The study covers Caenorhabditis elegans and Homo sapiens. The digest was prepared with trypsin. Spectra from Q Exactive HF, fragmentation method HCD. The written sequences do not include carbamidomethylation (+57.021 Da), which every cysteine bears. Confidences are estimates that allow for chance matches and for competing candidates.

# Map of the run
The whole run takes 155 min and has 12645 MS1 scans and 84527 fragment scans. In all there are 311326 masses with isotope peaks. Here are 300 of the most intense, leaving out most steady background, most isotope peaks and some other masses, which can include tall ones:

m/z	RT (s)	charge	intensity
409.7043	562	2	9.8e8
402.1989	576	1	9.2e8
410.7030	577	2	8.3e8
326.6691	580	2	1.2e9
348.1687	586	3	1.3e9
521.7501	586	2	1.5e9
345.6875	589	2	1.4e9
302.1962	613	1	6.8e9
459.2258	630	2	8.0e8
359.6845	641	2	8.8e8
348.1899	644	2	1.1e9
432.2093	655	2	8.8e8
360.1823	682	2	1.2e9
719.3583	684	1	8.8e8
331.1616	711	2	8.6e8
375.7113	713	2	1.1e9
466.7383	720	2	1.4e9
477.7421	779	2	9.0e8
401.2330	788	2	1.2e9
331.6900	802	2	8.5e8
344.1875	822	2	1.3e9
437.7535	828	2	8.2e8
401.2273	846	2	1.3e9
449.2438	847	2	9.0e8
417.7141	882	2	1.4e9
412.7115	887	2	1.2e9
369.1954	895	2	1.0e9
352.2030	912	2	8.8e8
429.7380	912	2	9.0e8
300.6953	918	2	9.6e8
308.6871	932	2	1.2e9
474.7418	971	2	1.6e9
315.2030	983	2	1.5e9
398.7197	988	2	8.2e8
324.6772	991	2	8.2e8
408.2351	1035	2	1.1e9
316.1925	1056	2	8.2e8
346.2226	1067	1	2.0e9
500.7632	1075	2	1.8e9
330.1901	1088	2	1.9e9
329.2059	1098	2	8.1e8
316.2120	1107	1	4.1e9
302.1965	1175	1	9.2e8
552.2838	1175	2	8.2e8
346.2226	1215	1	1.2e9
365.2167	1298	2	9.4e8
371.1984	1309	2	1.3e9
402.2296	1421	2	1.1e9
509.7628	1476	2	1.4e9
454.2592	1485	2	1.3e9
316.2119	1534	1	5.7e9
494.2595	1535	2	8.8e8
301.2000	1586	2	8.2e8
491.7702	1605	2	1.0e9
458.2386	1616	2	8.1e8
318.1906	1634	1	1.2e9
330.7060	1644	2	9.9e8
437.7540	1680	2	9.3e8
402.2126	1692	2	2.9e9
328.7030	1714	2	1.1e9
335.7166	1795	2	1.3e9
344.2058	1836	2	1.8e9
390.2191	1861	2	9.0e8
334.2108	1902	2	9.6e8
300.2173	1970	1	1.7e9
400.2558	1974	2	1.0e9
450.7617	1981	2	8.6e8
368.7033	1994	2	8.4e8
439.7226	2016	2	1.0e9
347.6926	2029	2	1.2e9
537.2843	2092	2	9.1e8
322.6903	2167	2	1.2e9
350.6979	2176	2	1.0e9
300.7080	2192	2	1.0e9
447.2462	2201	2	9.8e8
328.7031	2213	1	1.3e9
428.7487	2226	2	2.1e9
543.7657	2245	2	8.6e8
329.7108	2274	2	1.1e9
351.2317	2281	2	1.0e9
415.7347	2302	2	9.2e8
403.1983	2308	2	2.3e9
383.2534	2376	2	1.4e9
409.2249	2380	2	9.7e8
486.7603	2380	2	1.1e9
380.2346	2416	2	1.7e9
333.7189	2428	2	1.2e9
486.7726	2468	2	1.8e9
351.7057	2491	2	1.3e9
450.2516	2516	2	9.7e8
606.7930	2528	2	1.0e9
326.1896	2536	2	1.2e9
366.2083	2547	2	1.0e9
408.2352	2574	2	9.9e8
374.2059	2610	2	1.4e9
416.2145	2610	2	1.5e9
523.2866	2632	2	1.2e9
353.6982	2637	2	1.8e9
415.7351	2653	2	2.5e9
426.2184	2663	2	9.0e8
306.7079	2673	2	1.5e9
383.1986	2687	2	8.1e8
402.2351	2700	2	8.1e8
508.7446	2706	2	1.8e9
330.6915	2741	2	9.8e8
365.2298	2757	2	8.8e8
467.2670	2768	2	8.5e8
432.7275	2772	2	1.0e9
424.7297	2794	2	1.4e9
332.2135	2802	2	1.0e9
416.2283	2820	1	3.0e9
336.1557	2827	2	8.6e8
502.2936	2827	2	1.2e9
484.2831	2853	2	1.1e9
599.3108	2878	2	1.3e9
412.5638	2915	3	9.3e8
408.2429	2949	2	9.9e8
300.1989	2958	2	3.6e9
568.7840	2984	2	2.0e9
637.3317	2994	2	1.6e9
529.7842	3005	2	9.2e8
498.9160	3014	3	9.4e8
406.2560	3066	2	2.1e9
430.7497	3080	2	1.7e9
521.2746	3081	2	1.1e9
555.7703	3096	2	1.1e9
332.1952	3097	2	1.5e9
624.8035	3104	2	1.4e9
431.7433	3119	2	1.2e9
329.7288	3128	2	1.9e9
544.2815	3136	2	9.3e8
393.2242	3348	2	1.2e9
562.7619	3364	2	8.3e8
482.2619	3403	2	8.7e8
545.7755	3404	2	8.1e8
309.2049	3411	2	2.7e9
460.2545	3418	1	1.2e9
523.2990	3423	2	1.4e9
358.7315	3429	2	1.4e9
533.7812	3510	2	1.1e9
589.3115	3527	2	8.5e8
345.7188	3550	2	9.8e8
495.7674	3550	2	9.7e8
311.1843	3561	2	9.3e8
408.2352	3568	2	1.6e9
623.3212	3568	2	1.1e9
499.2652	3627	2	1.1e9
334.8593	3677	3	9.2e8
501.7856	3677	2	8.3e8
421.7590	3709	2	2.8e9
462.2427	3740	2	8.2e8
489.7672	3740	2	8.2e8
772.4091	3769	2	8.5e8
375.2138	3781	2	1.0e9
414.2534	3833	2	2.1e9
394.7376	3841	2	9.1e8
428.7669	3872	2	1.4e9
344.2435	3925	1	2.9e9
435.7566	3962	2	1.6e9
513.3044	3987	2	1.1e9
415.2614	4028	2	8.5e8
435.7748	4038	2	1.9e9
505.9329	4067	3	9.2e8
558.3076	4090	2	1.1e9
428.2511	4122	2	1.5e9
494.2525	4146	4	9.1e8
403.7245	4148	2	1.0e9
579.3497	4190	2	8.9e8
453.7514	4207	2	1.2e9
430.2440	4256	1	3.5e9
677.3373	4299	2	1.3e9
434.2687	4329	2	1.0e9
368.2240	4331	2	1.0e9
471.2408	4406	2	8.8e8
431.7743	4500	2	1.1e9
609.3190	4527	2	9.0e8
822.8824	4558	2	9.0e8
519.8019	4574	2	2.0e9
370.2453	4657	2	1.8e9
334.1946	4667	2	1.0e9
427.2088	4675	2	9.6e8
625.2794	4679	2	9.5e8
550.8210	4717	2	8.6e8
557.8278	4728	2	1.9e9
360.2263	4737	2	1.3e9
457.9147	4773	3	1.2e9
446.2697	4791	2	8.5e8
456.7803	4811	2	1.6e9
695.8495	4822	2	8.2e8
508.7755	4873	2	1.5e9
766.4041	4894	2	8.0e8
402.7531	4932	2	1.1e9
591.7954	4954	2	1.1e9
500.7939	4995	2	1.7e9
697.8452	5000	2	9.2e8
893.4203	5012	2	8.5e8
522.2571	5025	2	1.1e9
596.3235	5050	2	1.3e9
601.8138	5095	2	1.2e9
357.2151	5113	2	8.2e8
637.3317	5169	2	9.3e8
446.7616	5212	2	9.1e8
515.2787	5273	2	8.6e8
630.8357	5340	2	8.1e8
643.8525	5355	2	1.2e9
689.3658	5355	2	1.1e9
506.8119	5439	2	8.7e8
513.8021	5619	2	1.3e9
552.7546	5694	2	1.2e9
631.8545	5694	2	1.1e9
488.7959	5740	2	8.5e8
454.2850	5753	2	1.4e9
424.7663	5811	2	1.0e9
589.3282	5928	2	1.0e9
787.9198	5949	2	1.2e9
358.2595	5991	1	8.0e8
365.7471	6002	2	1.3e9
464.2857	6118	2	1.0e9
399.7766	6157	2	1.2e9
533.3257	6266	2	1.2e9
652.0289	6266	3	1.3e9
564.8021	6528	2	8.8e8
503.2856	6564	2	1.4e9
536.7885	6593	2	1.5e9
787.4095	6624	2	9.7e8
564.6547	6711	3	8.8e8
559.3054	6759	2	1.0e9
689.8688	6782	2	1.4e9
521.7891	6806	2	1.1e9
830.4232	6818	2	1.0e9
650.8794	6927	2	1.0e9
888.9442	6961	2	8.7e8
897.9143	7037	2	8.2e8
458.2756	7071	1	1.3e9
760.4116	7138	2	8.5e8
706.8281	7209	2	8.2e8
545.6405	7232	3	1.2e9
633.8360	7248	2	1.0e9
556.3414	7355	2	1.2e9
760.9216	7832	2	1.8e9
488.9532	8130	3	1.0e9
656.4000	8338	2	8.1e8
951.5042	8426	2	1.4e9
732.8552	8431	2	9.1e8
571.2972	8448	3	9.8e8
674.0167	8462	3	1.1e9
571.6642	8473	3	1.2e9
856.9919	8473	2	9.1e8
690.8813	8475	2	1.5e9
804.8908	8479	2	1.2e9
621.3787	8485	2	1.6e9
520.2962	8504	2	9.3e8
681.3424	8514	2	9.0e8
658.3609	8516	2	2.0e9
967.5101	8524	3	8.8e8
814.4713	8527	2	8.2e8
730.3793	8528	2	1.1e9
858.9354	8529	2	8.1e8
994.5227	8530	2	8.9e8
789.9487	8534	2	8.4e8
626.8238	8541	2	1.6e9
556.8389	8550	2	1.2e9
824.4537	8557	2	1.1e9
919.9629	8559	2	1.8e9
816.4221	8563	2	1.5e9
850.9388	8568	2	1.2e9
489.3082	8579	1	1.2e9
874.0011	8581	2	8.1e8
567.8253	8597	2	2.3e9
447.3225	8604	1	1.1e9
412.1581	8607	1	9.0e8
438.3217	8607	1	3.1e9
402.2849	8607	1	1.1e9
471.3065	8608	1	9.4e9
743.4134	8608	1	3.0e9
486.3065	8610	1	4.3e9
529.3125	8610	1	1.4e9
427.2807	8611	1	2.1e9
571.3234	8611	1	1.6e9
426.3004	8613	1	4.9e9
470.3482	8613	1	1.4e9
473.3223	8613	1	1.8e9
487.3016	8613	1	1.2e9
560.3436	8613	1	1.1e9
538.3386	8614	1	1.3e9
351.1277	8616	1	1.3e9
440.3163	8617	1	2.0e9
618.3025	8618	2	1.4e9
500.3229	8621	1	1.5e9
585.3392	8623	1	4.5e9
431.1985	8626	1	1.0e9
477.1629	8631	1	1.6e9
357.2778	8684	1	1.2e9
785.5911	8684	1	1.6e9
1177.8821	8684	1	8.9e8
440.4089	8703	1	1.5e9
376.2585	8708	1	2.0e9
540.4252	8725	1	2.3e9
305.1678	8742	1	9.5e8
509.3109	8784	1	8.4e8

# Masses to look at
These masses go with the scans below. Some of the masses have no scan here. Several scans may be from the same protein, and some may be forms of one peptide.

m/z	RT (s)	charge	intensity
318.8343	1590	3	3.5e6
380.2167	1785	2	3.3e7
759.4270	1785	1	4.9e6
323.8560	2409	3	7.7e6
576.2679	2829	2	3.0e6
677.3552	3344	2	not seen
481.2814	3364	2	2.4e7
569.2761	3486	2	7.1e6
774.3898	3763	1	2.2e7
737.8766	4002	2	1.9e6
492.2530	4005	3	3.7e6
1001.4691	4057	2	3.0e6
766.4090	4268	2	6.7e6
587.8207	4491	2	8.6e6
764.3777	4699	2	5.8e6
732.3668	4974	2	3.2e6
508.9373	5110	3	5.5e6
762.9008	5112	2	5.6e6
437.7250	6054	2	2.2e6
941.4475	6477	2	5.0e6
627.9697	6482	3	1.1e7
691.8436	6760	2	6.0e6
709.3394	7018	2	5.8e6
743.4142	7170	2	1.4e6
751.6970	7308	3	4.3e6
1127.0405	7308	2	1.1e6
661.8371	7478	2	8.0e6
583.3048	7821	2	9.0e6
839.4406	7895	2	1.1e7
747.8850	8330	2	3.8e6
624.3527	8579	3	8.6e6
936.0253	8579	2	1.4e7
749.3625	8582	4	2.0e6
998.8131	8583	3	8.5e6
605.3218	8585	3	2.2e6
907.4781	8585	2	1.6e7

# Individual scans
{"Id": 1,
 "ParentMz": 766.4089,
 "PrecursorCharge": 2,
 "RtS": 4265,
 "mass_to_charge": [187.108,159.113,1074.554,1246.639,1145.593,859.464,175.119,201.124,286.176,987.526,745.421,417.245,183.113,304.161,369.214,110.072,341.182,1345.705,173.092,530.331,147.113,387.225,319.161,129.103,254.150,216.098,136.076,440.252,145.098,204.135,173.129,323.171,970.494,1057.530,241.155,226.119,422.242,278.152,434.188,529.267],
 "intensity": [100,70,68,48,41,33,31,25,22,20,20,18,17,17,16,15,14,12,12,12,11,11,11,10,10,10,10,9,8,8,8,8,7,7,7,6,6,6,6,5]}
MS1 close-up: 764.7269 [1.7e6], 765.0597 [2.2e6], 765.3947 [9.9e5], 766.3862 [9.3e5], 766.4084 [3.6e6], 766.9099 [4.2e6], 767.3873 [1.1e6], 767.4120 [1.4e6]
Interpretation: SVVTASQNSQLLER - 0.99
Source protein: Domain of unknown function WSN domain-containing protein (CELE_M70.3, Q965J8)
Identified fragments: 175.119: y1 | 304.161: y2 | 417.245: y3 | 530.331: y4 | 745.421: y6 | 859.464: y7 | 987.526: y8 | 1074.554: y9 | 1145.593: y10 | 1246.639: y11 | 1345.705: y12 | 187.108: b2 | 286.176: b3 | 387.225: b4 | 970.494: y8-NH3 | 1057.530: y9-NH3 | 529.267: y9-NH3++ | 369.214: b4-H2O | 440.252: b5-H2O | 159.113: a2 | 145.098: internal-TA-CO | 173.092: internal-TA | 173.129: internal-VT-CO | 183.113: internal-VT-H2O | 201.124: internal-VT | 216.098: internal-SQ

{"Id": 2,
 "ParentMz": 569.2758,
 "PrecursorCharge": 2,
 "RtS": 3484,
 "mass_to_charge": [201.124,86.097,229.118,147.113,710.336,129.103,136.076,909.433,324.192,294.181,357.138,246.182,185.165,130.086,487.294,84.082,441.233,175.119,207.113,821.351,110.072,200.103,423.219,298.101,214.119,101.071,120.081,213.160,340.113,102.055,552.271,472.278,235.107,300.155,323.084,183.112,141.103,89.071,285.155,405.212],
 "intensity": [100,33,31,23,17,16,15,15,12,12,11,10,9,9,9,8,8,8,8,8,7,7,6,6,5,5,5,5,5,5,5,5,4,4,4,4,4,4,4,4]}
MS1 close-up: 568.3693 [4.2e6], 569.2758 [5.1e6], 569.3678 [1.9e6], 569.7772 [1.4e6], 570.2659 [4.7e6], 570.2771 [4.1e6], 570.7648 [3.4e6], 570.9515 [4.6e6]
Interpretation: DIAQGTEEFK - 0.99
Source protein: Nematode polyprotein allergen related, post-translationnally cleaved, the diverse 14.5 kDa cleavage products bind lipids and retinol (164.6 kD) (Npa-1) (npa-1, G5EF32)
Identified fragments: 147.113: y1 | 294.181: y2 | 552.271: y4 | 710.336: y6 | 909.433: y8 | 229.118: b2 | 300.155: b3 | 129.103: y1-H2O | 130.086: y1-NH3 | 405.212: y3-H2O | 201.124: a2 | 200.103: internal-AQ | 84.082: K-NH3 immonium | 86.097: L/I immonium | 101.071: Q immonium | 102.055: E immonium | 120.081: F immonium

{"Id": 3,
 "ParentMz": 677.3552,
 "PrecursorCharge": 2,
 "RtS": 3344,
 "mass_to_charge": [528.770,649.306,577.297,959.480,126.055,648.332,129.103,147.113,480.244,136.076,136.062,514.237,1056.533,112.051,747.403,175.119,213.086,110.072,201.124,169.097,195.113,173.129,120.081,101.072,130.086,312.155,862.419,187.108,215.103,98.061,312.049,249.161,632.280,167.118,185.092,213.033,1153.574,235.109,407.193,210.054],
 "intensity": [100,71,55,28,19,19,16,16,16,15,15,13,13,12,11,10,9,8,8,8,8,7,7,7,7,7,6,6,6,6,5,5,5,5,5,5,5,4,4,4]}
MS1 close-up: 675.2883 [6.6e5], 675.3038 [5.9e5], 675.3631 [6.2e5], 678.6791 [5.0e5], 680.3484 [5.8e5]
Interpretation: VTPPPDVPSTSTR - 0.99
Source protein: Phosphatidylinositol 3,4,5-trisphosphate 3-phosphatase and dual-specificity protein phosphatase daf-18 (daf-18, G5EE01)
Identified fragments: 175.119: y1 | 648.332: y6 | 747.403: y7 | 862.419: y8 | 959.480: y9 | 480.244: y9++ | 1056.533: y10 | 528.770: y10++ | 577.297: y11++ | 201.124: b2 | 173.129: a2 | 167.118: internal-PP-CO | 185.092: internal-PS | 187.108: internal-DV-CO | 195.113: internal-PP | 213.086: internal-PD | 215.103: internal-DV | 312.155: internal-PDV | 407.193: internal-PPPD

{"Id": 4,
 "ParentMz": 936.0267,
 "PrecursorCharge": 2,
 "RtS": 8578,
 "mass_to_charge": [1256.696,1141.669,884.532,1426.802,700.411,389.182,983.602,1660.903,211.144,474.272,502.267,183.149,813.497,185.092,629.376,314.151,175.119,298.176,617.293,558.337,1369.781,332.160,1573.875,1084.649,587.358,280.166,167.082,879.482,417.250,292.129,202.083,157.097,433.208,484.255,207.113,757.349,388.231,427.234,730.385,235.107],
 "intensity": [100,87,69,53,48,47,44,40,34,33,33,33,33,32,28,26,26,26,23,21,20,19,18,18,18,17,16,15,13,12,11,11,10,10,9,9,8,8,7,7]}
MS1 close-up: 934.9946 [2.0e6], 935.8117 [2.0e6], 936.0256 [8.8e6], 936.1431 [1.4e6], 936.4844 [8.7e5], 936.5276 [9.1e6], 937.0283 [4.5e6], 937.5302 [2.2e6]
Interpretation: IPSFGIDGTVALAAGLNVR - 0.99
Source protein: Conserved secreted protein (stha-3, Q9XWS6)
Identified fragments: 175.119: y1 | 388.231: y3 | 558.337: y5 | 629.376: y6 | 700.411: y7 | 813.497: y8 | 884.532: y9 | 983.602: y10 | 1084.649: y11 | 1141.669: y12 | 1256.696: y13 | 1369.781: y14 | 1426.802: y15 | 1573.875: y16 | 1660.903: y17 | 879.482: y18++ | 211.144: b2 | 298.176: b3 | 502.267: b5 | 280.166: b3-H2O | 427.234: b4-H2O | 484.255: b5-H2O | 183.149: a2 | 474.272: a5 | 157.097: internal-PS-CO | 167.082: internal-PS-H2O | 185.092: internal-PS | 207.113: internal-SF-CO | 235.107: internal-SF | 292.129: internal-SFG | 314.151: internal-PSF-H2O | 332.160: internal-PSF | 389.182: internal-PSFG | 433.208: internal-FGID | 617.293: internal-PSFGID

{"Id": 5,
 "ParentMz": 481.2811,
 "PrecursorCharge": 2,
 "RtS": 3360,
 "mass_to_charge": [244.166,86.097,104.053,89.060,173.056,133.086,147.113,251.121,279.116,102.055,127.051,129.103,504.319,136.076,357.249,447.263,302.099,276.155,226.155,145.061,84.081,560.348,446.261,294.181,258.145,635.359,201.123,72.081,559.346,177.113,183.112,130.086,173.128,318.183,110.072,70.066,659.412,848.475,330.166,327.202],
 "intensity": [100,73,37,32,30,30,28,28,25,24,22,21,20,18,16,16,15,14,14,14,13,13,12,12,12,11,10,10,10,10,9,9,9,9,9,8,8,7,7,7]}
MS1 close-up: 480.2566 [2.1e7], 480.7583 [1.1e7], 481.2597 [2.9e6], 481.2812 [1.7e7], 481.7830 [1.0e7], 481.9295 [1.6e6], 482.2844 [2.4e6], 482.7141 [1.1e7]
Interpretation: ISELIATSK - 0.98
Source protein: Domain of unknown function WSN domain-containing protein (CELE_M70.3, Q965J8)
Identified fragments: 147.113: y1 | 848.475: y8 | 201.123: b2 | 330.166: b3 | 129.103: y1-H2O | 130.086: y1-NH3 | 183.112: b2-H2O | 173.128: a2 | 84.081: K-NH3 immonium | 86.097: L/I immonium | 102.055: E immonium

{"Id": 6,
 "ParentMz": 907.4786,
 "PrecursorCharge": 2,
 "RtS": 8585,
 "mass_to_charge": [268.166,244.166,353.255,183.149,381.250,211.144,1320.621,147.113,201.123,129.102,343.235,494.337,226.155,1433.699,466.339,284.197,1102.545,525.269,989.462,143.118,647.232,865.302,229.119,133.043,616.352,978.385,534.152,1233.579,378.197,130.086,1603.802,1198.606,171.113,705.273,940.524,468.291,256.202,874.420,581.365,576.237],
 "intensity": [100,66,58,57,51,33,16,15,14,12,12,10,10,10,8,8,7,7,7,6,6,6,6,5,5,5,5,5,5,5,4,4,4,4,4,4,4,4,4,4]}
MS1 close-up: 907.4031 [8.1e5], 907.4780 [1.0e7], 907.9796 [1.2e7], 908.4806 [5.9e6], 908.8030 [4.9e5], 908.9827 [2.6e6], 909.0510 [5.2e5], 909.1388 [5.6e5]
Interpretation: PLGIISMLDEECIVPK - 0.90
Source protein: Myosin-4 (unc-54, P02566) (or a close relative)
Identified fragments: 147.113: y1 | 244.166: y2 | 343.235: y3 | 616.352: y5 | 989.462: y8 | 1102.545: y9 | 1233.579: y10 | 1320.621: y11 | 1433.699: y12 | 1603.802: y14 | 211.144: b2 | 268.166: b3 | 381.250: b4 | 494.337: b5 | 581.365: b6 | 940.524: b9 | 1198.606: b11 | 129.102: y1-H2O | 130.086: y1-NH3 | 226.155: y2-H2O | 183.149: a2 | 353.255: a4 | 466.339: a5 | 143.118: internal-LG-CO | 171.113: internal-LG | 201.123: internal-IS | 229.119: internal-LD | 284.197: internal-LGI | 534.152: internal-DEEC | 133.043: C(cam) immonium

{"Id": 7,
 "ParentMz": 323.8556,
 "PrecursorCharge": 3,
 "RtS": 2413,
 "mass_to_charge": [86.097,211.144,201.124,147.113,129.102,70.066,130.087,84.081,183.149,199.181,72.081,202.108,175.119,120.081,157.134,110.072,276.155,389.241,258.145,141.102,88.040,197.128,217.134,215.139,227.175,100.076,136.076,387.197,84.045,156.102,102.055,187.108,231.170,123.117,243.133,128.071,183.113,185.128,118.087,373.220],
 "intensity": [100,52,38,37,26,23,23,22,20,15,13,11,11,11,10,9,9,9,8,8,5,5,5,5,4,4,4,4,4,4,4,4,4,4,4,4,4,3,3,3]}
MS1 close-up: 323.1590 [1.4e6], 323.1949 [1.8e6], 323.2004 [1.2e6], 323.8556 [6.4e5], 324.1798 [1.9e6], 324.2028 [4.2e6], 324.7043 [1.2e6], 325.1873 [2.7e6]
Interpretation: LAPFHSAVK - 0.40 or other - 0.60
Source protein: Domain of unknown function WSN domain-containing protein (CELE_M70.3, Q965J8), if the peptide is right
Identified fragments: 147.113: y1 | 185.128: b2 | 129.102: y1-H2O | 130.087: y1-NH3 | 157.134: a2 | 258.145: internal-SAV | 70.066: P immonium | 72.081: V immonium | 84.081: K-NH3 immonium | 86.097: L/I immonium | 110.072: H immonium | 120.081: F immonium

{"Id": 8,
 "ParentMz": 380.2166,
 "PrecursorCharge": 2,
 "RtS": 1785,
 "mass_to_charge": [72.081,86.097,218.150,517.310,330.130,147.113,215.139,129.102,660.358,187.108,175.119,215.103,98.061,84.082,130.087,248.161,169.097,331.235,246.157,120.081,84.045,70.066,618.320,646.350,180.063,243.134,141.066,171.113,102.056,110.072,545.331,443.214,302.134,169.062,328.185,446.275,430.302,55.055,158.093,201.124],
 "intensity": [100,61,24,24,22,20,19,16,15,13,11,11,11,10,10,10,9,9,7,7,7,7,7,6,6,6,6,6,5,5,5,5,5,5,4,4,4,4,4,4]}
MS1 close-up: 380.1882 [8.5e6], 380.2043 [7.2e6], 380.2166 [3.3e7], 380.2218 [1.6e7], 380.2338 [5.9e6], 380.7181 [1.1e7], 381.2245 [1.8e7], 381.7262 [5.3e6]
Interpretation: VDDVIAK - 0.99
Source protein: Domain of unknown function WSN domain-containing protein (CELE_M70.3, Q965J8)
Identified fragments: 147.113: y1 | 218.150: y2 | 331.235: y3 | 430.302: y4 | 545.331: y5 | 660.358: y6 | 215.103: b2 | 330.130: b3 | 129.102: y1-H2O | 130.087: y1-NH3 | 201.124: y2-NH3 | 187.108: a2 | 302.134: a3 | 328.185: internal-DVI | 443.214: internal-DDVI | 72.081: V immonium | 84.082: K-NH3 immonium | 86.097: L/I immonium

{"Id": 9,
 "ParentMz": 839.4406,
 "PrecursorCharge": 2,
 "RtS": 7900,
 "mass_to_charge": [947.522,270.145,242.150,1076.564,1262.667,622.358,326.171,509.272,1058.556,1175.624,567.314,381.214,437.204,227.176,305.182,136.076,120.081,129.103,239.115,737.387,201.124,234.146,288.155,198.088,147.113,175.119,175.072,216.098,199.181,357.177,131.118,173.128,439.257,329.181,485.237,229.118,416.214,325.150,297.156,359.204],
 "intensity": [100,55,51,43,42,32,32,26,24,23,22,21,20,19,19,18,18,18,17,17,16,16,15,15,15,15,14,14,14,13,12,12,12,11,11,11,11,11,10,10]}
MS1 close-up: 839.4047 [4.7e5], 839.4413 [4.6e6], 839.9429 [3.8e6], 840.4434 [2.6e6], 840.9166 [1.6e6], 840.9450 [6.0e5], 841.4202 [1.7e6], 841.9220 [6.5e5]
Interpretation: SSLQSVEPLDLQFSK - 0.99
Source protein: Domain of unknown function WSN domain-containing protein (CELE_M70.3, Q965J8)
Identified fragments: 147.113: y1 | 234.146: y2 | 381.214: y3 | 509.272: y4 | 622.358: y5 | 737.387: y6 | 947.522: y8 | 1076.564: y9 | 1175.624: y10 | 1262.667: y11 | 175.072: b2 | 288.155: b3 | 416.214: b4 | 129.103: y1-H2O | 1058.556: y9-H2O | 270.145: b3-H2O | 485.237: b5-H2O | 173.128: internal-SL-CO | 198.088: internal-QS-H2O | 201.124: internal-SL | 216.098: internal-QS | 229.118: internal-VE | 242.150: internal-LQ | 326.171: internal-VEP | 329.181: internal-SLQ | 357.177: internal-DLQ | 439.257: internal-VEPL | 567.314: internal-PLDLQ | 120.081: F immonium

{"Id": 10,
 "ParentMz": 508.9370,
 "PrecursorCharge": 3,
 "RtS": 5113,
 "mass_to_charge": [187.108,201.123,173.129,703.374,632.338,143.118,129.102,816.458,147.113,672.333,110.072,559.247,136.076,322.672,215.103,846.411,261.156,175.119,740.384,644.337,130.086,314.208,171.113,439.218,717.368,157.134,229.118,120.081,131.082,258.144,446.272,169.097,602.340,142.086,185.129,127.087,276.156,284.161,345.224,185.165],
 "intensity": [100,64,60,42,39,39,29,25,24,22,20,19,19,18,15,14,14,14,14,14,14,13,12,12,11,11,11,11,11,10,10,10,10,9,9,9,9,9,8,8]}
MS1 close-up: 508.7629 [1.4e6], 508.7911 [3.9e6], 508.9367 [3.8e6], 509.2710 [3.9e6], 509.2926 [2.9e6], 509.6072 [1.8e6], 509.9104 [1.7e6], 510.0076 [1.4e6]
Interpretation: SADREIISTLYEK - 0.99
Source protein: Hydroxyacid-oxoacid transhydrogenase, mitochondrial (hphd-1, Q9U2M4)
Identified fragments: 147.113: y1 | 276.156: y2 | 439.218: y3 | 740.384: y6 | 559.247: b5 | 672.333: b6 | 129.102: y1-H2O | 130.086: y1-NH3 | 258.144: y2-H2O | 131.082: a2 | 644.337: a6 | 136.076: Y immonium
Probable co-eluting peptide: GLEDAWVAR/2 at m/z 508.76, with 171.113: b2 | 175.119: y1 | 345.224: y3 | 602.340: y5 | 717.368: y6 | 846.411: y7

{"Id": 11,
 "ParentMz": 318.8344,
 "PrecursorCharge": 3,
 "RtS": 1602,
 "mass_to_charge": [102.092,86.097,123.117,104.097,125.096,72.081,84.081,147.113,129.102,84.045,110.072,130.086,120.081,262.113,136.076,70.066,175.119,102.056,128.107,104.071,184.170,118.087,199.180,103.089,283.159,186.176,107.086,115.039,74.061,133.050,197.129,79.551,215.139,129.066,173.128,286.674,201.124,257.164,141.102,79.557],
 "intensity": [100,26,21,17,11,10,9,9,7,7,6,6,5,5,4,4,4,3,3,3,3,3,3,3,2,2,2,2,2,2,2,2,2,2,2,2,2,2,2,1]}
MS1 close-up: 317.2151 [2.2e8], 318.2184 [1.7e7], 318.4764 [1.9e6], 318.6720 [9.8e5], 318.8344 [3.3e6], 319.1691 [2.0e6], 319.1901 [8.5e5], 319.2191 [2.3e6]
Interpretation: EEIEGLHK - 0.40 or other - 0.60
Source protein: Nematode polyprotein allergen related, post-translationnally cleaved, the diverse 14.5 kDa cleavage products bind lipids and retinol (164.6 kD) (Npa-1) (npa-1, G5EF32), if the peptide is right
Identified fragments: 147.113: y1 | 74.061: y1++ | 129.102: y1-H2O | 130.086: y1-NH3 | 283.159: y5-H2O++ | 102.056: a1 | 84.045: E-H2O immonium | 84.081: K-NH3 immonium | 86.097: L/I immonium | 110.072: H immonium

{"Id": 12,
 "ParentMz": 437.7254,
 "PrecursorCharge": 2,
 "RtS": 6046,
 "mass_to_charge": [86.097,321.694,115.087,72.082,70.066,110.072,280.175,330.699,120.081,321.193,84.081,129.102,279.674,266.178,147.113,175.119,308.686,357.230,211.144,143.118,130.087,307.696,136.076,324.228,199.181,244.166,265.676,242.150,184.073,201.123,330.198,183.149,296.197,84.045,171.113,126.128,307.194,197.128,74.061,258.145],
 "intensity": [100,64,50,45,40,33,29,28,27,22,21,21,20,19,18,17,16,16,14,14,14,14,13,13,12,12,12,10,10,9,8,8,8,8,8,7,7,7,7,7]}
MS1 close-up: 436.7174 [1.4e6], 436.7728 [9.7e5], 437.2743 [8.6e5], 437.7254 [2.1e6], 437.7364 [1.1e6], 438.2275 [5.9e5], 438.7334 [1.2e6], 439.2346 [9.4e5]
Interpretation: not identified

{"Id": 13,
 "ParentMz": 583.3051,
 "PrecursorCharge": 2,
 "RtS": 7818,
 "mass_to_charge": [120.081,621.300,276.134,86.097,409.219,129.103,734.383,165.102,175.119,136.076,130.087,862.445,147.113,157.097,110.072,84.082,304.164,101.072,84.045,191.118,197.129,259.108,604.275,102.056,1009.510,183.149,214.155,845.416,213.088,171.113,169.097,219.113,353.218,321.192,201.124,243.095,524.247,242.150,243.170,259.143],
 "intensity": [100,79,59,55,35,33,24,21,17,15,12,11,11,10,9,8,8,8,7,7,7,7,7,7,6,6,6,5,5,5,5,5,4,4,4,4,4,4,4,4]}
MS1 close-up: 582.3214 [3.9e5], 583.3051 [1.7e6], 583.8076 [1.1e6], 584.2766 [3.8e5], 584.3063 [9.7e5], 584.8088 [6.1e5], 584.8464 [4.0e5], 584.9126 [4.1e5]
Interpretation: GVFQIPDSFR - 0.99
Source protein: VWFA domain-containing protein (vwa-8, Q19346)
Identified fragments: 175.119: y1 | 409.219: y3 | 524.247: y4 | 621.300: y5 | 734.383: y6 | 862.445: y7 | 1009.510: y8 | 157.097: b2 | 304.164: b3 | 604.275: y5-NH3 | 845.416: y7-NH3 | 129.103: a2 | 213.088: internal-PD | 214.155: internal-QI-CO | 242.150: internal-QI | 276.134: internal-FQ | 84.045: Q-NH3 immonium | 86.097: L/I immonium | 101.072: Q immonium | 120.081: F immonium

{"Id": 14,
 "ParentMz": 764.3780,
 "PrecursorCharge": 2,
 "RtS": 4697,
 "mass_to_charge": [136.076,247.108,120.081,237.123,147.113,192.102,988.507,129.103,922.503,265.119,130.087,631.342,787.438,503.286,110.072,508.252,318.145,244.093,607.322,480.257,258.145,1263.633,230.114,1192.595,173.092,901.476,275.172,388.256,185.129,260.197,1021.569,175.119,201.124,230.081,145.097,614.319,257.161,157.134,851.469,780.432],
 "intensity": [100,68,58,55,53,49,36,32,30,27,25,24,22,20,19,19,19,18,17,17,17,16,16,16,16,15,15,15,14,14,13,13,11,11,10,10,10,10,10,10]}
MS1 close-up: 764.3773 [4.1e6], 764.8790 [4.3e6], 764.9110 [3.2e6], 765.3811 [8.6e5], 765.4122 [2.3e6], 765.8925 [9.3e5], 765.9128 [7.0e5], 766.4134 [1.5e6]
Interpretation: YTAGFSNGVQDLQK - 0.99
Source protein: Domain of unknown function WSN domain-containing protein (CELE_M70.3, Q965J8)
Identified fragments: 147.113: y1 | 275.172: y2 | 388.256: y3 | 503.286: y4 | 631.342: y5 | 787.438: y7 | 901.476: y8 | 988.507: y9 | 1192.595: y11 | 1263.633: y12 | 265.119: b2 | 129.103: y1-H2O | 130.087: y1-NH3 | 257.161: y2-H2O | 258.145: y2-NH3 | 614.319: y5-NH3 | 247.108: b2-H2O | 318.145: b3-H2O | 237.123: a2 | 145.097: internal-TA-CO | 173.092: internal-TA | 230.114: internal-TAG | 244.093: internal-QD | 120.081: F immonium | 136.076: Y immonium
Probable co-eluting peptide: LAADHVAAGSFGTAIK/2 at m/z 764.91, with 185.129: b2 | 260.197: y2 | 508.252: b5 | 607.322: b6 | 922.503: y10 | 1021.569: y11

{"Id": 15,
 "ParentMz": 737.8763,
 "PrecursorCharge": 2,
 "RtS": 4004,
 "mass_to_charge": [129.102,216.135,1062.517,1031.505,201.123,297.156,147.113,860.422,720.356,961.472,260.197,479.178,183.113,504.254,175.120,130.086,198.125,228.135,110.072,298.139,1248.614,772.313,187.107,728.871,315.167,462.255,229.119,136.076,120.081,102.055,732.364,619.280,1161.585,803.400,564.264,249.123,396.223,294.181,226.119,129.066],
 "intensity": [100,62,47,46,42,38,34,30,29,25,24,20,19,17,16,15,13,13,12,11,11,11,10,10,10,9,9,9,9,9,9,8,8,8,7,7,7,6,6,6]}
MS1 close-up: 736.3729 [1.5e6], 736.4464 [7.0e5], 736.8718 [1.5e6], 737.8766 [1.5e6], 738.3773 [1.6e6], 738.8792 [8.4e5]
Interpretation: EVSKPTEWEEIK - 0.90
Source protein: Nematode polyprotein allergen related, post-translationnally cleaved, the diverse 14.5 kDa cleavage products bind lipids and retinol (164.6 kD) (Npa-1) (npa-1, G5EF32)
Identified fragments: 147.113: y1 | 260.197: y2 | 1031.505: y8 | 229.119: b2 | 129.102: y1-H2O | 130.086: y1-NH3 | 298.139: b3-H2O | 102.055: a1 | 201.123: a2 | 728.871: p-H2O++ | 772.313: internal-PTEWEE

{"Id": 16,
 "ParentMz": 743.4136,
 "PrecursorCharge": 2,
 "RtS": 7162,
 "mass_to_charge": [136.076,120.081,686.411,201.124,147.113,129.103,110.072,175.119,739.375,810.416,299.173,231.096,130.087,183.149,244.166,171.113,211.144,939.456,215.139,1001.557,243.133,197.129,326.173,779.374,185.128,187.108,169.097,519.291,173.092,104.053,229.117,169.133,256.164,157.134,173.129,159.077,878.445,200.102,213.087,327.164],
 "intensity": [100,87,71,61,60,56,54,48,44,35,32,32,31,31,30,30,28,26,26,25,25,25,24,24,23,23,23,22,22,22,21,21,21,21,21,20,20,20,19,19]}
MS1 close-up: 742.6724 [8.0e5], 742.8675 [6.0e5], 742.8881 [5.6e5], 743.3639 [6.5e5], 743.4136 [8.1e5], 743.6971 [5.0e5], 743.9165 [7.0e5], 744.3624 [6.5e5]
Interpretation: LGNSLDSIPVETLK - 0.90
Source protein: Domain of unknown function WSN domain-containing protein (CELE_M70.3, Q965J8)
Identified fragments: 147.113: y1 | 686.411: y6 | 1001.557: y9 | 171.113: b2 | 129.103: y1-H2O | 130.087: y1-NH3

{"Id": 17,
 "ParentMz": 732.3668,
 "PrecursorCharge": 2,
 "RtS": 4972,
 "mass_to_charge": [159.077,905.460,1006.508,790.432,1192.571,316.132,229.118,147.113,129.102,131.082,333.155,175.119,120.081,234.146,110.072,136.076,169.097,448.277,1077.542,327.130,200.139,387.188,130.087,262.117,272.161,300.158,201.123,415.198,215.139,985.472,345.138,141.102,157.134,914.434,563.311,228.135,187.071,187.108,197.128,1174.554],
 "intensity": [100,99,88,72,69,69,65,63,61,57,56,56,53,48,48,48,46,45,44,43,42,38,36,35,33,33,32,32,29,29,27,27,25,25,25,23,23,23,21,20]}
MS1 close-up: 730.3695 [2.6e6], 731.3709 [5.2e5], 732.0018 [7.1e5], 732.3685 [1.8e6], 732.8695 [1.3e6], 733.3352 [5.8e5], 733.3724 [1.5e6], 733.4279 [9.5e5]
Interpretation: SAIDATN(deam)GGLDTLSK - 0.99
Source protein: Domain of unknown function WSN domain-containing protein (CELE_M70.3, Q965J8)
Identified fragments: 147.113: y1 | 234.146: y2 | 448.277: y4 | 790.432: y8 | 905.460: y9 | 1006.508: y10 | 1077.542: y11 | 1192.571: y12 | 159.077: b2 | 272.161: b3 | 387.188: b4 | 129.102: y1-H2O | 130.087: y1-NH3 | 1174.554: y12-H2O | 131.082: a2 | 187.071: internal-DA | 197.128: internal-TL-H2O | 201.123: internal-LS | 215.139: internal-TL | 228.135: internal-GGL | 229.118: internal-ID | 300.158: internal-AID | 345.138: internal-ATN(deam)G

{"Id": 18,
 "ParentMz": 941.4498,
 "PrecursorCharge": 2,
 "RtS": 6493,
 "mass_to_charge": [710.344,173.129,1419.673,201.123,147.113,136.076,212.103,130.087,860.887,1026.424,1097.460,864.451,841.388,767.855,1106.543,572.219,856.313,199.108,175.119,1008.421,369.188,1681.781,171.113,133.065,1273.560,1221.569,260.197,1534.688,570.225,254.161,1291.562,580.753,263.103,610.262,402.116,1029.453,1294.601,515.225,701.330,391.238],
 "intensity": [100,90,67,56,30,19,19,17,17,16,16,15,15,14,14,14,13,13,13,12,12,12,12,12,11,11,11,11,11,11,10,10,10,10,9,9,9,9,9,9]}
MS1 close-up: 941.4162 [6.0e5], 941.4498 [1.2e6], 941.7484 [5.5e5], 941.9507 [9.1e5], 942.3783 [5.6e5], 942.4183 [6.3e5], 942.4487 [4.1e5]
Interpretation: SIFDPTDEEARTEMLK - 0.99
Source protein: Hydroxyacid-oxoacid transhydrogenase, mitochondrial (hphd-1, Q9U2M4)
Identified fragments: 147.113: y1 | 260.197: y2 | 391.238: y3 | 1106.543: y9 | 1221.569: y10 | 1419.673: y12 | 710.344: y12++ | 1534.688: y13 | 767.855: y13++ | 1681.781: y14 | 841.388: y14++ | 201.123: b2 | 130.087: y1-NH3 | 701.330: y12-H2O++ | 173.129: a2 | 171.113: internal-PT-CO | 199.108: internal-PT | 263.103: internal-FD | 572.219: internal-PTDEE

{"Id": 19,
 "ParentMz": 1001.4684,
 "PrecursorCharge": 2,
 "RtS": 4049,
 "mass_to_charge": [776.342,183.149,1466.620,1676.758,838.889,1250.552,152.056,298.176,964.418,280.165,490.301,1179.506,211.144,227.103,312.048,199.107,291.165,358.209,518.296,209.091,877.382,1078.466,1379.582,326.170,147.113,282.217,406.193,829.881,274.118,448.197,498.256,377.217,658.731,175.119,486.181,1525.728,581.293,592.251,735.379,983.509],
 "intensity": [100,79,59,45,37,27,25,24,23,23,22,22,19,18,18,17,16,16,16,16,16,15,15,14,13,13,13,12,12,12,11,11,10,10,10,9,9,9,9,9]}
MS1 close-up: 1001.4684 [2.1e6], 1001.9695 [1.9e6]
Interpretation: EPVPISEATNSTPSGEDGSK - 0.99
Source protein: Domain of unknown function WSN domain-containing protein (CELE_M70.3, Q965J8)
Identified fragments: 147.113: y1 | 291.165: y3 | 406.193: y4 | 592.251: y6 | 776.342: y8 | 877.382: y9 | 964.418: y10 | 1078.466: y11 | 1179.506: y12 | 1250.552: y13 | 1379.582: y14 | 1466.620: y15 | 1676.758: y17 | 838.889: y17++ | 227.103: b2 | 326.170: b3 | 829.881: y17-H2O++ | 209.091: b2-H2O | 518.296: b5-H2O | 199.107: a2 | 298.176: a3 | 183.149: internal-PI-CO | 211.144: internal-PI | 486.181: internal-PSGED | 498.256: internal-PISEA

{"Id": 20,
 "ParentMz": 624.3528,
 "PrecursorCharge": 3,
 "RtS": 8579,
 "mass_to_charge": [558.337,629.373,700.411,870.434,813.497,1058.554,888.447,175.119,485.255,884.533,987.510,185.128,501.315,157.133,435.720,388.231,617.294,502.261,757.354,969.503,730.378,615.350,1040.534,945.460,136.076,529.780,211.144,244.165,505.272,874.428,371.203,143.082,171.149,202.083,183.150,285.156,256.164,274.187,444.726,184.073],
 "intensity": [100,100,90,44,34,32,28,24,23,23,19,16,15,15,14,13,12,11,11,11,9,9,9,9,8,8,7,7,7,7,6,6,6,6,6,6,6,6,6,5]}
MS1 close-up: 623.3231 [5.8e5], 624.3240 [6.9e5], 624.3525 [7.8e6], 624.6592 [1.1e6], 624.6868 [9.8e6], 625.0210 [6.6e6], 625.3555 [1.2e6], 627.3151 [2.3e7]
Same neutral mass as scan 4, in a different charge state and at about the same time. Recurring here: scan 4's b5, y1, y3, y5, y6, y7, y8 and y9.
Interpretation: IPSFGIDGTVALAAGLNVR - 0.98
Source protein: Conserved secreted protein (stha-3, Q9XWS6)
Identified fragments: 175.119: y1 | 274.187: y2 | 388.231: y3 | 501.315: y4 | 558.337: y5 | 629.373: y6 | 700.411: y7 | 813.497: y8 | 884.533: y9 | 211.144: b2 | 502.261: b5 | 615.350: b6 | 730.378: b7 | 888.447: b9 | 987.510: b10 | 1058.554: b11 | 371.203: y3-NH3 | 870.434: b9-H2O | 969.503: b10-H2O | 1040.534: b11-H2O | 183.150: a2 | 143.082: internal-AA | 157.133: internal-AL-CO | 185.128: internal-AL | 256.164: internal-ALA | 285.156: internal-GLN | 617.294: internal-PSFGID

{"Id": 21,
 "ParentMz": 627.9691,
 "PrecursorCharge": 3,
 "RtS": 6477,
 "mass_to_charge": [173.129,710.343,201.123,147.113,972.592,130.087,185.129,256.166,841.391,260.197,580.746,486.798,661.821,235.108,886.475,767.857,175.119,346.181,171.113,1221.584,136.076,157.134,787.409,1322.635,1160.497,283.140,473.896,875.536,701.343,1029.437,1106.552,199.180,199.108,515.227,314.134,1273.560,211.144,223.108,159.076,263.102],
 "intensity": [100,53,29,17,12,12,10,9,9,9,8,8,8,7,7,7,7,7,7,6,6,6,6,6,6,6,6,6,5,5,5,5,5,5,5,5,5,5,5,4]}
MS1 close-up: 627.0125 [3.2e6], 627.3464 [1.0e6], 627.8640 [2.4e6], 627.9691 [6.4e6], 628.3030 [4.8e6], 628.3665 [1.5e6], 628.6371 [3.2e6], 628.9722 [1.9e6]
The same neutral mass as scan 18, in a different charge state and at about the same time. Shared peaks include scan 18's b2, y1, y2, y9, y10, y12++, y13++ and y14++.
Interpretation: SIFDPTDEEARTEMLK - 0.99
Source protein: Hydroxyacid-oxoacid transhydrogenase, mitochondrial (hphd-1, Q9U2M4)
Identified fragments: 147.113: y1 | 260.197: y2 | 1106.552: y9 | 1221.584: y10 | 1322.635: y11 | 661.821: y11++ | 710.343: y12++ | 767.857: y13++ | 841.391: y14++ | 201.123: b2 | 130.087: y1-NH3 | 701.343: y12-H2O++ | 173.129: a2 | 171.113: internal-PT-CO | 199.108: internal-PT | 235.108: internal-FD-CO | 263.102: internal-FD | 314.134: internal-DPT

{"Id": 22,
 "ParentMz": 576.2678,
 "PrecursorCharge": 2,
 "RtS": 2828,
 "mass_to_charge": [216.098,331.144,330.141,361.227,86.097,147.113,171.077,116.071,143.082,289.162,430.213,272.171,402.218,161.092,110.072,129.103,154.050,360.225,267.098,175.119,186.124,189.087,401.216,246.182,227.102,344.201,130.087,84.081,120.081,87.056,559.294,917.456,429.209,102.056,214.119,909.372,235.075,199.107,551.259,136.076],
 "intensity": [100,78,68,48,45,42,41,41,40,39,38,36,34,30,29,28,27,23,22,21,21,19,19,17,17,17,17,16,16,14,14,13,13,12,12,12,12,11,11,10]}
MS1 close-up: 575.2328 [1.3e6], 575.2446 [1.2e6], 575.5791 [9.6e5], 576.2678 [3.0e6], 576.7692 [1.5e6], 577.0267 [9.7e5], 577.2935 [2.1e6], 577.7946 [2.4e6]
Interpretation: SM(ox)DADIENIK - 0.60 or other - 0.40
Source protein: Domain of unknown function WSN domain-containing protein (CELE_M70.3, Q965J8), if the peptide is right
Identified fragments: 147.113: y1 | 917.456: y8 | 235.075: b2 | 129.103: y1-H2O | 130.087: y1-NH3 | 171.077: b2-CH4SO | 84.081: K-NH3 immonium | 86.097: L/I immonium | 87.056: N immonium | 102.056: E immonium

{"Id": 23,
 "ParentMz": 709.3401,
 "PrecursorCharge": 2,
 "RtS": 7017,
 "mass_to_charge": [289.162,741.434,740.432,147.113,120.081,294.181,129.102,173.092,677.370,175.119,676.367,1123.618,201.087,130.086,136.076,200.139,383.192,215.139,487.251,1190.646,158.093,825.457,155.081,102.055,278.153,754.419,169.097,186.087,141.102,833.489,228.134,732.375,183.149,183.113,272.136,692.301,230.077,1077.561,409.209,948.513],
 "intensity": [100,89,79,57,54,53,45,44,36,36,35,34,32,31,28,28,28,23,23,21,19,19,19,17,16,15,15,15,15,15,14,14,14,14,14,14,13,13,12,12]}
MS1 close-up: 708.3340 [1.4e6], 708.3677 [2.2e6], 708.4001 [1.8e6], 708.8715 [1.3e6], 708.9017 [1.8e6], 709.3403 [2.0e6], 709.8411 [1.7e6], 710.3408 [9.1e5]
Interpretation: AENDYAYSLLMK - 0.90
Source protein: Domain of unknown function WSN domain-containing protein (CELE_M70.3, Q965J8)
Identified fragments: 147.113: y1 | 278.153: y2 | 754.419: y6 | 825.457: y7 | 201.087: b2 | 129.102: y1-H2O | 130.086: y1-NH3 | 173.092: a2 | 102.055: E immonium | 136.076: Y immonium

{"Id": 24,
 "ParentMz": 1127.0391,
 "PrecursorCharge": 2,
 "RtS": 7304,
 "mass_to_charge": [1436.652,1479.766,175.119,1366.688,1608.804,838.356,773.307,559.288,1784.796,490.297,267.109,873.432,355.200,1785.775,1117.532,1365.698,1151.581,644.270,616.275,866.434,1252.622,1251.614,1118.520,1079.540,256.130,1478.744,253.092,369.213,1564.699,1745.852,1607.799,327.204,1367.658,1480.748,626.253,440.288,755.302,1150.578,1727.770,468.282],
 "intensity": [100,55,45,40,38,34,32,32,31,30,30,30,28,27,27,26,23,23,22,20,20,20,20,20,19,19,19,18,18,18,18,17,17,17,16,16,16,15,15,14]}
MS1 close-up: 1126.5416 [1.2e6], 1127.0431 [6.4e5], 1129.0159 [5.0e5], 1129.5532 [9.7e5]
Interpretation: ETFEHELNTANVFNDTTIR selected as M+2 - 0.99
Source protein: VWFA domain-containing protein (vwa-8, Q19346)
Identified fragments: 175.119: y1 | 490.297: y4 | 866.434: y7 | 1079.540: y9 | 1150.578: y10 | 1251.614: y11 | 1365.698: y12 | 1478.744: y13 | 1607.799: y14 | 644.270: b5 | 773.307: b6 | 626.253: b5-H2O | 755.302: b6-H2O | 616.275: a5 | 1117.532: p-NH3++ | 1151.581: y10 M+1 | 1252.622: y11 M+1 | 1608.804: y14 M+1

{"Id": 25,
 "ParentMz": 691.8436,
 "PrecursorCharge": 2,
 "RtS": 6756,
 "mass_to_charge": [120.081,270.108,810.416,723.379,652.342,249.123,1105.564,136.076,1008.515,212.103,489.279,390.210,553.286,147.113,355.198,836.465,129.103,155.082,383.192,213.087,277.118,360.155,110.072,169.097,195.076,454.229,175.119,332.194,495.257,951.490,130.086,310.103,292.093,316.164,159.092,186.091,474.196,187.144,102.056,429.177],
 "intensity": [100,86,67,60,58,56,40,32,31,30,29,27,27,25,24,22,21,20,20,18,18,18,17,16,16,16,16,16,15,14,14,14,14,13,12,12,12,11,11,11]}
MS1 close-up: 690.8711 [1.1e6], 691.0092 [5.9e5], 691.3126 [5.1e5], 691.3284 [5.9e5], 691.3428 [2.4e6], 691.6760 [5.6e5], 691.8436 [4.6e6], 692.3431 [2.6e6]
Interpretation: NPDFVPAFYGQK - 0.99
Source protein: VWFA domain-containing protein (vwa-8, Q19346)
Identified fragments: 147.113: y1 | 332.194: y3 | 495.257: y4 | 810.416: y7 | 212.103: b2 | 474.196: b4 | 129.103: y1-H2O | 130.086: y1-NH3 | 195.076: b2-NH3 | 310.103: b3-NH3 | 316.164: internal-PAF | 360.155: internal-PDF | 120.081: F immonium | 136.076: Y immonium

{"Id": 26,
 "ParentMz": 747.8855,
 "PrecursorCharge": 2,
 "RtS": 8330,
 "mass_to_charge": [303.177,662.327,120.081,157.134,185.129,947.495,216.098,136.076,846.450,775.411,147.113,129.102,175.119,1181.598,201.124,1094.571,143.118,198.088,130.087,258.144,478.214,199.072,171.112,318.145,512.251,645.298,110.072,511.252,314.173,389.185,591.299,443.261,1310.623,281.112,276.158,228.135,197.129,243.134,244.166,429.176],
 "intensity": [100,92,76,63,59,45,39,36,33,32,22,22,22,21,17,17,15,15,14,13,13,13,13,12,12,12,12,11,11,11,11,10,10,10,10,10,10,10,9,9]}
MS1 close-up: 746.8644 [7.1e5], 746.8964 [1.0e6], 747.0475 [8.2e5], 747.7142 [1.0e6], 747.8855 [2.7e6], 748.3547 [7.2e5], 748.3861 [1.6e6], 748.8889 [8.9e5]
Interpretation: ALESFTALPFDQR - 0.99
Source protein: Hydroxyacid-oxoacid transhydrogenase, mitochondrial (hphd-1, Q9U2M4)
Identified fragments: 175.119: y1 | 303.177: y2 | 662.327: y5 | 775.411: y6 | 846.450: y7 | 947.495: y8 | 1094.571: y9 | 1181.598: y10 | 591.299: y10++ | 185.129: b2 | 314.173: b3 | 645.298: y5-NH3 | 157.134: a2 | 243.134: internal-LE | 120.081: F immonium

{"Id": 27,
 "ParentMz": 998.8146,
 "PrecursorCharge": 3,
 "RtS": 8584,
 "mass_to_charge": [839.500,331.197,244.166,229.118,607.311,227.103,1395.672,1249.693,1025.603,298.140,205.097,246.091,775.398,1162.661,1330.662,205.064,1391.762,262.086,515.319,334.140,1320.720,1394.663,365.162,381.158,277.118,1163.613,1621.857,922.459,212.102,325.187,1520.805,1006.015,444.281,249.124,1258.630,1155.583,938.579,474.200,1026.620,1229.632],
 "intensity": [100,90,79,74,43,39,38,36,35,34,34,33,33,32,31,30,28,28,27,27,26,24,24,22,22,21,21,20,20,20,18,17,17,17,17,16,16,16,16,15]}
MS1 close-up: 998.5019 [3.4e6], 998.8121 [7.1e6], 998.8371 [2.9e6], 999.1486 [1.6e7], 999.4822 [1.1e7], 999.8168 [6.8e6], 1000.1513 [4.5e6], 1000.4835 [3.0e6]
Interpretation: GM(ox)GFEFSDIEMLTEAASHSVPNIAISPK - 0.95
Source protein: Hydroxyacid-oxoacid transhydrogenase, mitochondrial (hphd-1, Q9U2M4)
Identified fragments: 244.166: y2 | 331.197: y3 | 444.281: y4 | 515.319: y5 | 839.500: y8 | 1025.603: y10 | 1162.661: y11 | 1249.693: y12 | 1320.720: y13 | 1391.762: y14 | 1520.805: y15 | 1621.857: y16 | 1155.583: y22++ | 1395.672: y26++ | 205.064: b2 | 262.086: b3 | 474.200: b5-CH4SO | 205.097: internal-GF | 212.102: internal-PN | 229.118: internal-DI | 249.124: internal-FE-CO | 277.118: internal-FE | 325.187: internal-PNI | 334.140: internal-GFE

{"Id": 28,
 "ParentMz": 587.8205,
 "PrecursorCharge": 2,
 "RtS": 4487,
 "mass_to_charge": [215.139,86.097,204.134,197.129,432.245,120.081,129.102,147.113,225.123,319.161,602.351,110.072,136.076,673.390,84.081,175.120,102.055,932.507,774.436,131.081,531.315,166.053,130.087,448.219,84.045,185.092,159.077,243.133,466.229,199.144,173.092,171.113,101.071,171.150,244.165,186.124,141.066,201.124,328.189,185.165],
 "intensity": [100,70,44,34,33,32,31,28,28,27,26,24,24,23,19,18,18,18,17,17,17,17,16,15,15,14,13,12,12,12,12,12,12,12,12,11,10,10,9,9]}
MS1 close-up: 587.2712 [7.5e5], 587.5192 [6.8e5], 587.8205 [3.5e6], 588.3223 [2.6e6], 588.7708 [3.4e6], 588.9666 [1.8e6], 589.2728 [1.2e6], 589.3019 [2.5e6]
Interpretation: ELGTTAAVLDGK - 0.99
Source protein: a variant or close relative of Domain of unknown function WSN domain-containing protein (CELE_M70.3, Q965J8)
Identified fragments: 147.113: y1 | 204.134: y2 | 319.161: y3 | 432.245: y4 | 531.315: y5 | 602.351: y6 | 673.390: y7 | 774.436: y8 | 932.507: y10 | 243.133: b2 | 129.102: y1-H2O | 130.087: y1-NH3 | 186.124: y2-H2O | 328.189: y7-H2O++ | 225.123: b2-H2O | 102.055: a1 | 215.139: a2 | 131.081: internal-GT-CO | 141.066: internal-GT-H2O | 159.077: internal-GT | 171.113: internal-LG | 173.092: internal-TA | 84.045: E-H2O immonium | 84.081: K-NH3 immonium | 86.097: L/I immonium

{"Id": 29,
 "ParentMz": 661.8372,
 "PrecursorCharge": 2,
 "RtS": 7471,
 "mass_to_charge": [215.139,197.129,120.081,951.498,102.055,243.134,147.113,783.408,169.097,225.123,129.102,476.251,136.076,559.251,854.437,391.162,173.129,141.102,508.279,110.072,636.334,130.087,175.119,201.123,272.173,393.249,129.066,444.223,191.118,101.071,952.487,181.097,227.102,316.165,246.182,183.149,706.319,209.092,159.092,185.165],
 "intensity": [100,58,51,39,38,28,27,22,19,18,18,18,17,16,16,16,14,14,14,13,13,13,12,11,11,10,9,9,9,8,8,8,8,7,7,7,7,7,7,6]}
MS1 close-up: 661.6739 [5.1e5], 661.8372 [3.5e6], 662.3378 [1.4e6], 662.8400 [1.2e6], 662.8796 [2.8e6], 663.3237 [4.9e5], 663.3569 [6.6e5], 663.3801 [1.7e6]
Interpretation: EIEPAFQDFVK - 0.99
Source protein: Nematode polyprotein allergen related, post-translationnally cleaved, the diverse 14.5 kDa cleavage products bind lipids and retinol (164.6 kD) (Npa-1) (npa-1, G5EF32)
Identified fragments: 147.113: y1 | 246.182: y2 | 393.249: y3 | 508.279: y4 | 636.334: y5 | 783.408: y6 | 854.437: y7 | 951.498: y8 | 476.251: y8++ | 243.134: b2 | 129.102: y1-H2O | 130.087: y1-NH3 | 225.123: b2-H2O | 102.055: a1 | 215.139: a2 | 141.102: internal-PA-CO | 169.097: internal-PA | 209.092: internal-EP-H2O | 227.102: internal-EP | 316.165: internal-PAF | 391.162: internal-FQD | 444.223: internal-PAFQ | 559.251: internal-PAFQD | 706.319: internal-PAFQDF | 101.071: Q immonium | 120.081: F immonium

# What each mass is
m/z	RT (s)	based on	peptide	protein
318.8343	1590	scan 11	EEIEGLHK (only a guess)	npa-1, if the peptide is right
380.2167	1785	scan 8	VDDVIAK	Domain of unknown function WSN domain-containing protein (Q965J8)
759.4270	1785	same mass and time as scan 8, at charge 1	VDDVIAK	Domain of unknown function WSN domain-containing protein (Q965J8)
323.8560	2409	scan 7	LAPFHSAVK (only a guess)	Domain of unknown function WSN domain-containing protein (Q965J8), if the peptide is right
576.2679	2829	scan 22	SM(ox)DADIENIK (uncertain)	Domain of unknown function WSN domain-containing protein (Q965J8), if the peptide is right
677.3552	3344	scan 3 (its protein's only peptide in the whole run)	VTPPPDVPSTSTR	daf-18 (rests on one peptide)
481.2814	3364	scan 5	ISELIATSK	Domain of unknown function WSN domain-containing protein (Q965J8)
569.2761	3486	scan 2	DIAQGTEEFK	npa-1
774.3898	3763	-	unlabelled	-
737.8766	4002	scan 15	EVSKPTEWEEIK	npa-1
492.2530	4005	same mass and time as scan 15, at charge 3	EVSKPTEWEEIK	npa-1
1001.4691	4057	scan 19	EPVPISEATNSTPSGEDGSK	Domain of unknown function WSN domain-containing protein (Q965J8)
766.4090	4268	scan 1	SVVTASQNSQLLER	Domain of unknown function WSN domain-containing protein (Q965J8)
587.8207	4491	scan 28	ELGTTAAVLDGK	a variant or close relative of Domain of unknown function WSN domain-containing protein (Q965J8)
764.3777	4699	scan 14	YTAGFSNGVQDLQK	Domain of unknown function WSN domain-containing protein (Q965J8)
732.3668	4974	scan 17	SAIDATN(deam)GGLDTLSK	Domain of unknown function WSN domain-containing protein (Q965J8)
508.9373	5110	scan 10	SADREIISTLYEK	hphd-1
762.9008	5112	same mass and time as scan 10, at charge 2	SADREIISTLYEK	hphd-1
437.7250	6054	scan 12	unlabelled	-
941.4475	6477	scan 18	SIFDPTDEEARTEMLK	hphd-1
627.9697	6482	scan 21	SIFDPTDEEARTEMLK	hphd-1
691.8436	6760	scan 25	NPDFVPAFYGQK	vwa-8
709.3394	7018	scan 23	AENDYAYSLLMK	Domain of unknown function WSN domain-containing protein (Q965J8)
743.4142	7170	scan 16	LGNSLDSIPVETLK	Domain of unknown function WSN domain-containing protein (Q965J8)
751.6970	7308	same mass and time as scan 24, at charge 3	ETFEHELNTANVFNDTTIR selected as M+2	vwa-8
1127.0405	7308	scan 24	ETFEHELNTANVFNDTTIR selected as M+2	vwa-8
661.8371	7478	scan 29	EIEPAFQDFVK	npa-1
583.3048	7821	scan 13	GVFQIPDSFR	vwa-8
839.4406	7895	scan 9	SSLQSVEPLDLQFSK	Domain of unknown function WSN domain-containing protein (Q965J8)
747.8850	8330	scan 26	ALESFTALPFDQR	hphd-1
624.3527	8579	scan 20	IPSFGIDGTVALAAGLNVR	stha-3
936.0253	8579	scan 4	IPSFGIDGTVALAAGLNVR	stha-3
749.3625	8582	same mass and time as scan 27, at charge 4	GM(ox)GFEFSDIEMLTEAASHSVPNIAISPK	hphd-1
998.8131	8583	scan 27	GM(ox)GFEFSDIEMLTEAASHSVPNIAISPK	hphd-1
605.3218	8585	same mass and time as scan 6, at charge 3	PLGIISMLDEECIVPK	unc-54 (or a close relative)
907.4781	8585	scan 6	PLGIISMLDEECIVPK	unc-54 (or a close relative)

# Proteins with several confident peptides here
- Scans 1, 5, 8, 9, 14, 16, 17, 19, 23 and 28: 10 peptides of Domain of unknown function WSN domain-containing protein (CELE_M70.3, Q965J8) or of its close relatives. Scans 7 and 22 may belong here too.
- Scans 2, 15 and 29: 3 peptides of Nematode polyprotein allergen related, post-translationnally cleaved, the diverse 14.5 kDa cleavage products bind lipids and retinol (164.6 kD) (Npa-1) (npa-1, G5EF32). These scans cover residues 48-57, 645-655 and 1227-1238 of its 1440 residues. Scan 11 may belong here too.
- Scans 10, 18, 21, 26 and 27: 4 peptides of Hydroxyacid-oxoacid transhydrogenase, mitochondrial (hphd-1, Q9U2M4). These scans cover residues 244-256, 294-309 and 420-460 of its 465 residues.
- Scans 13, 24 and 25: 3 peptides of VWFA domain-containing protein (vwa-8, Q19346). These scans cover residues 44-55, 526-535 and 650-668 of its 1804 residues.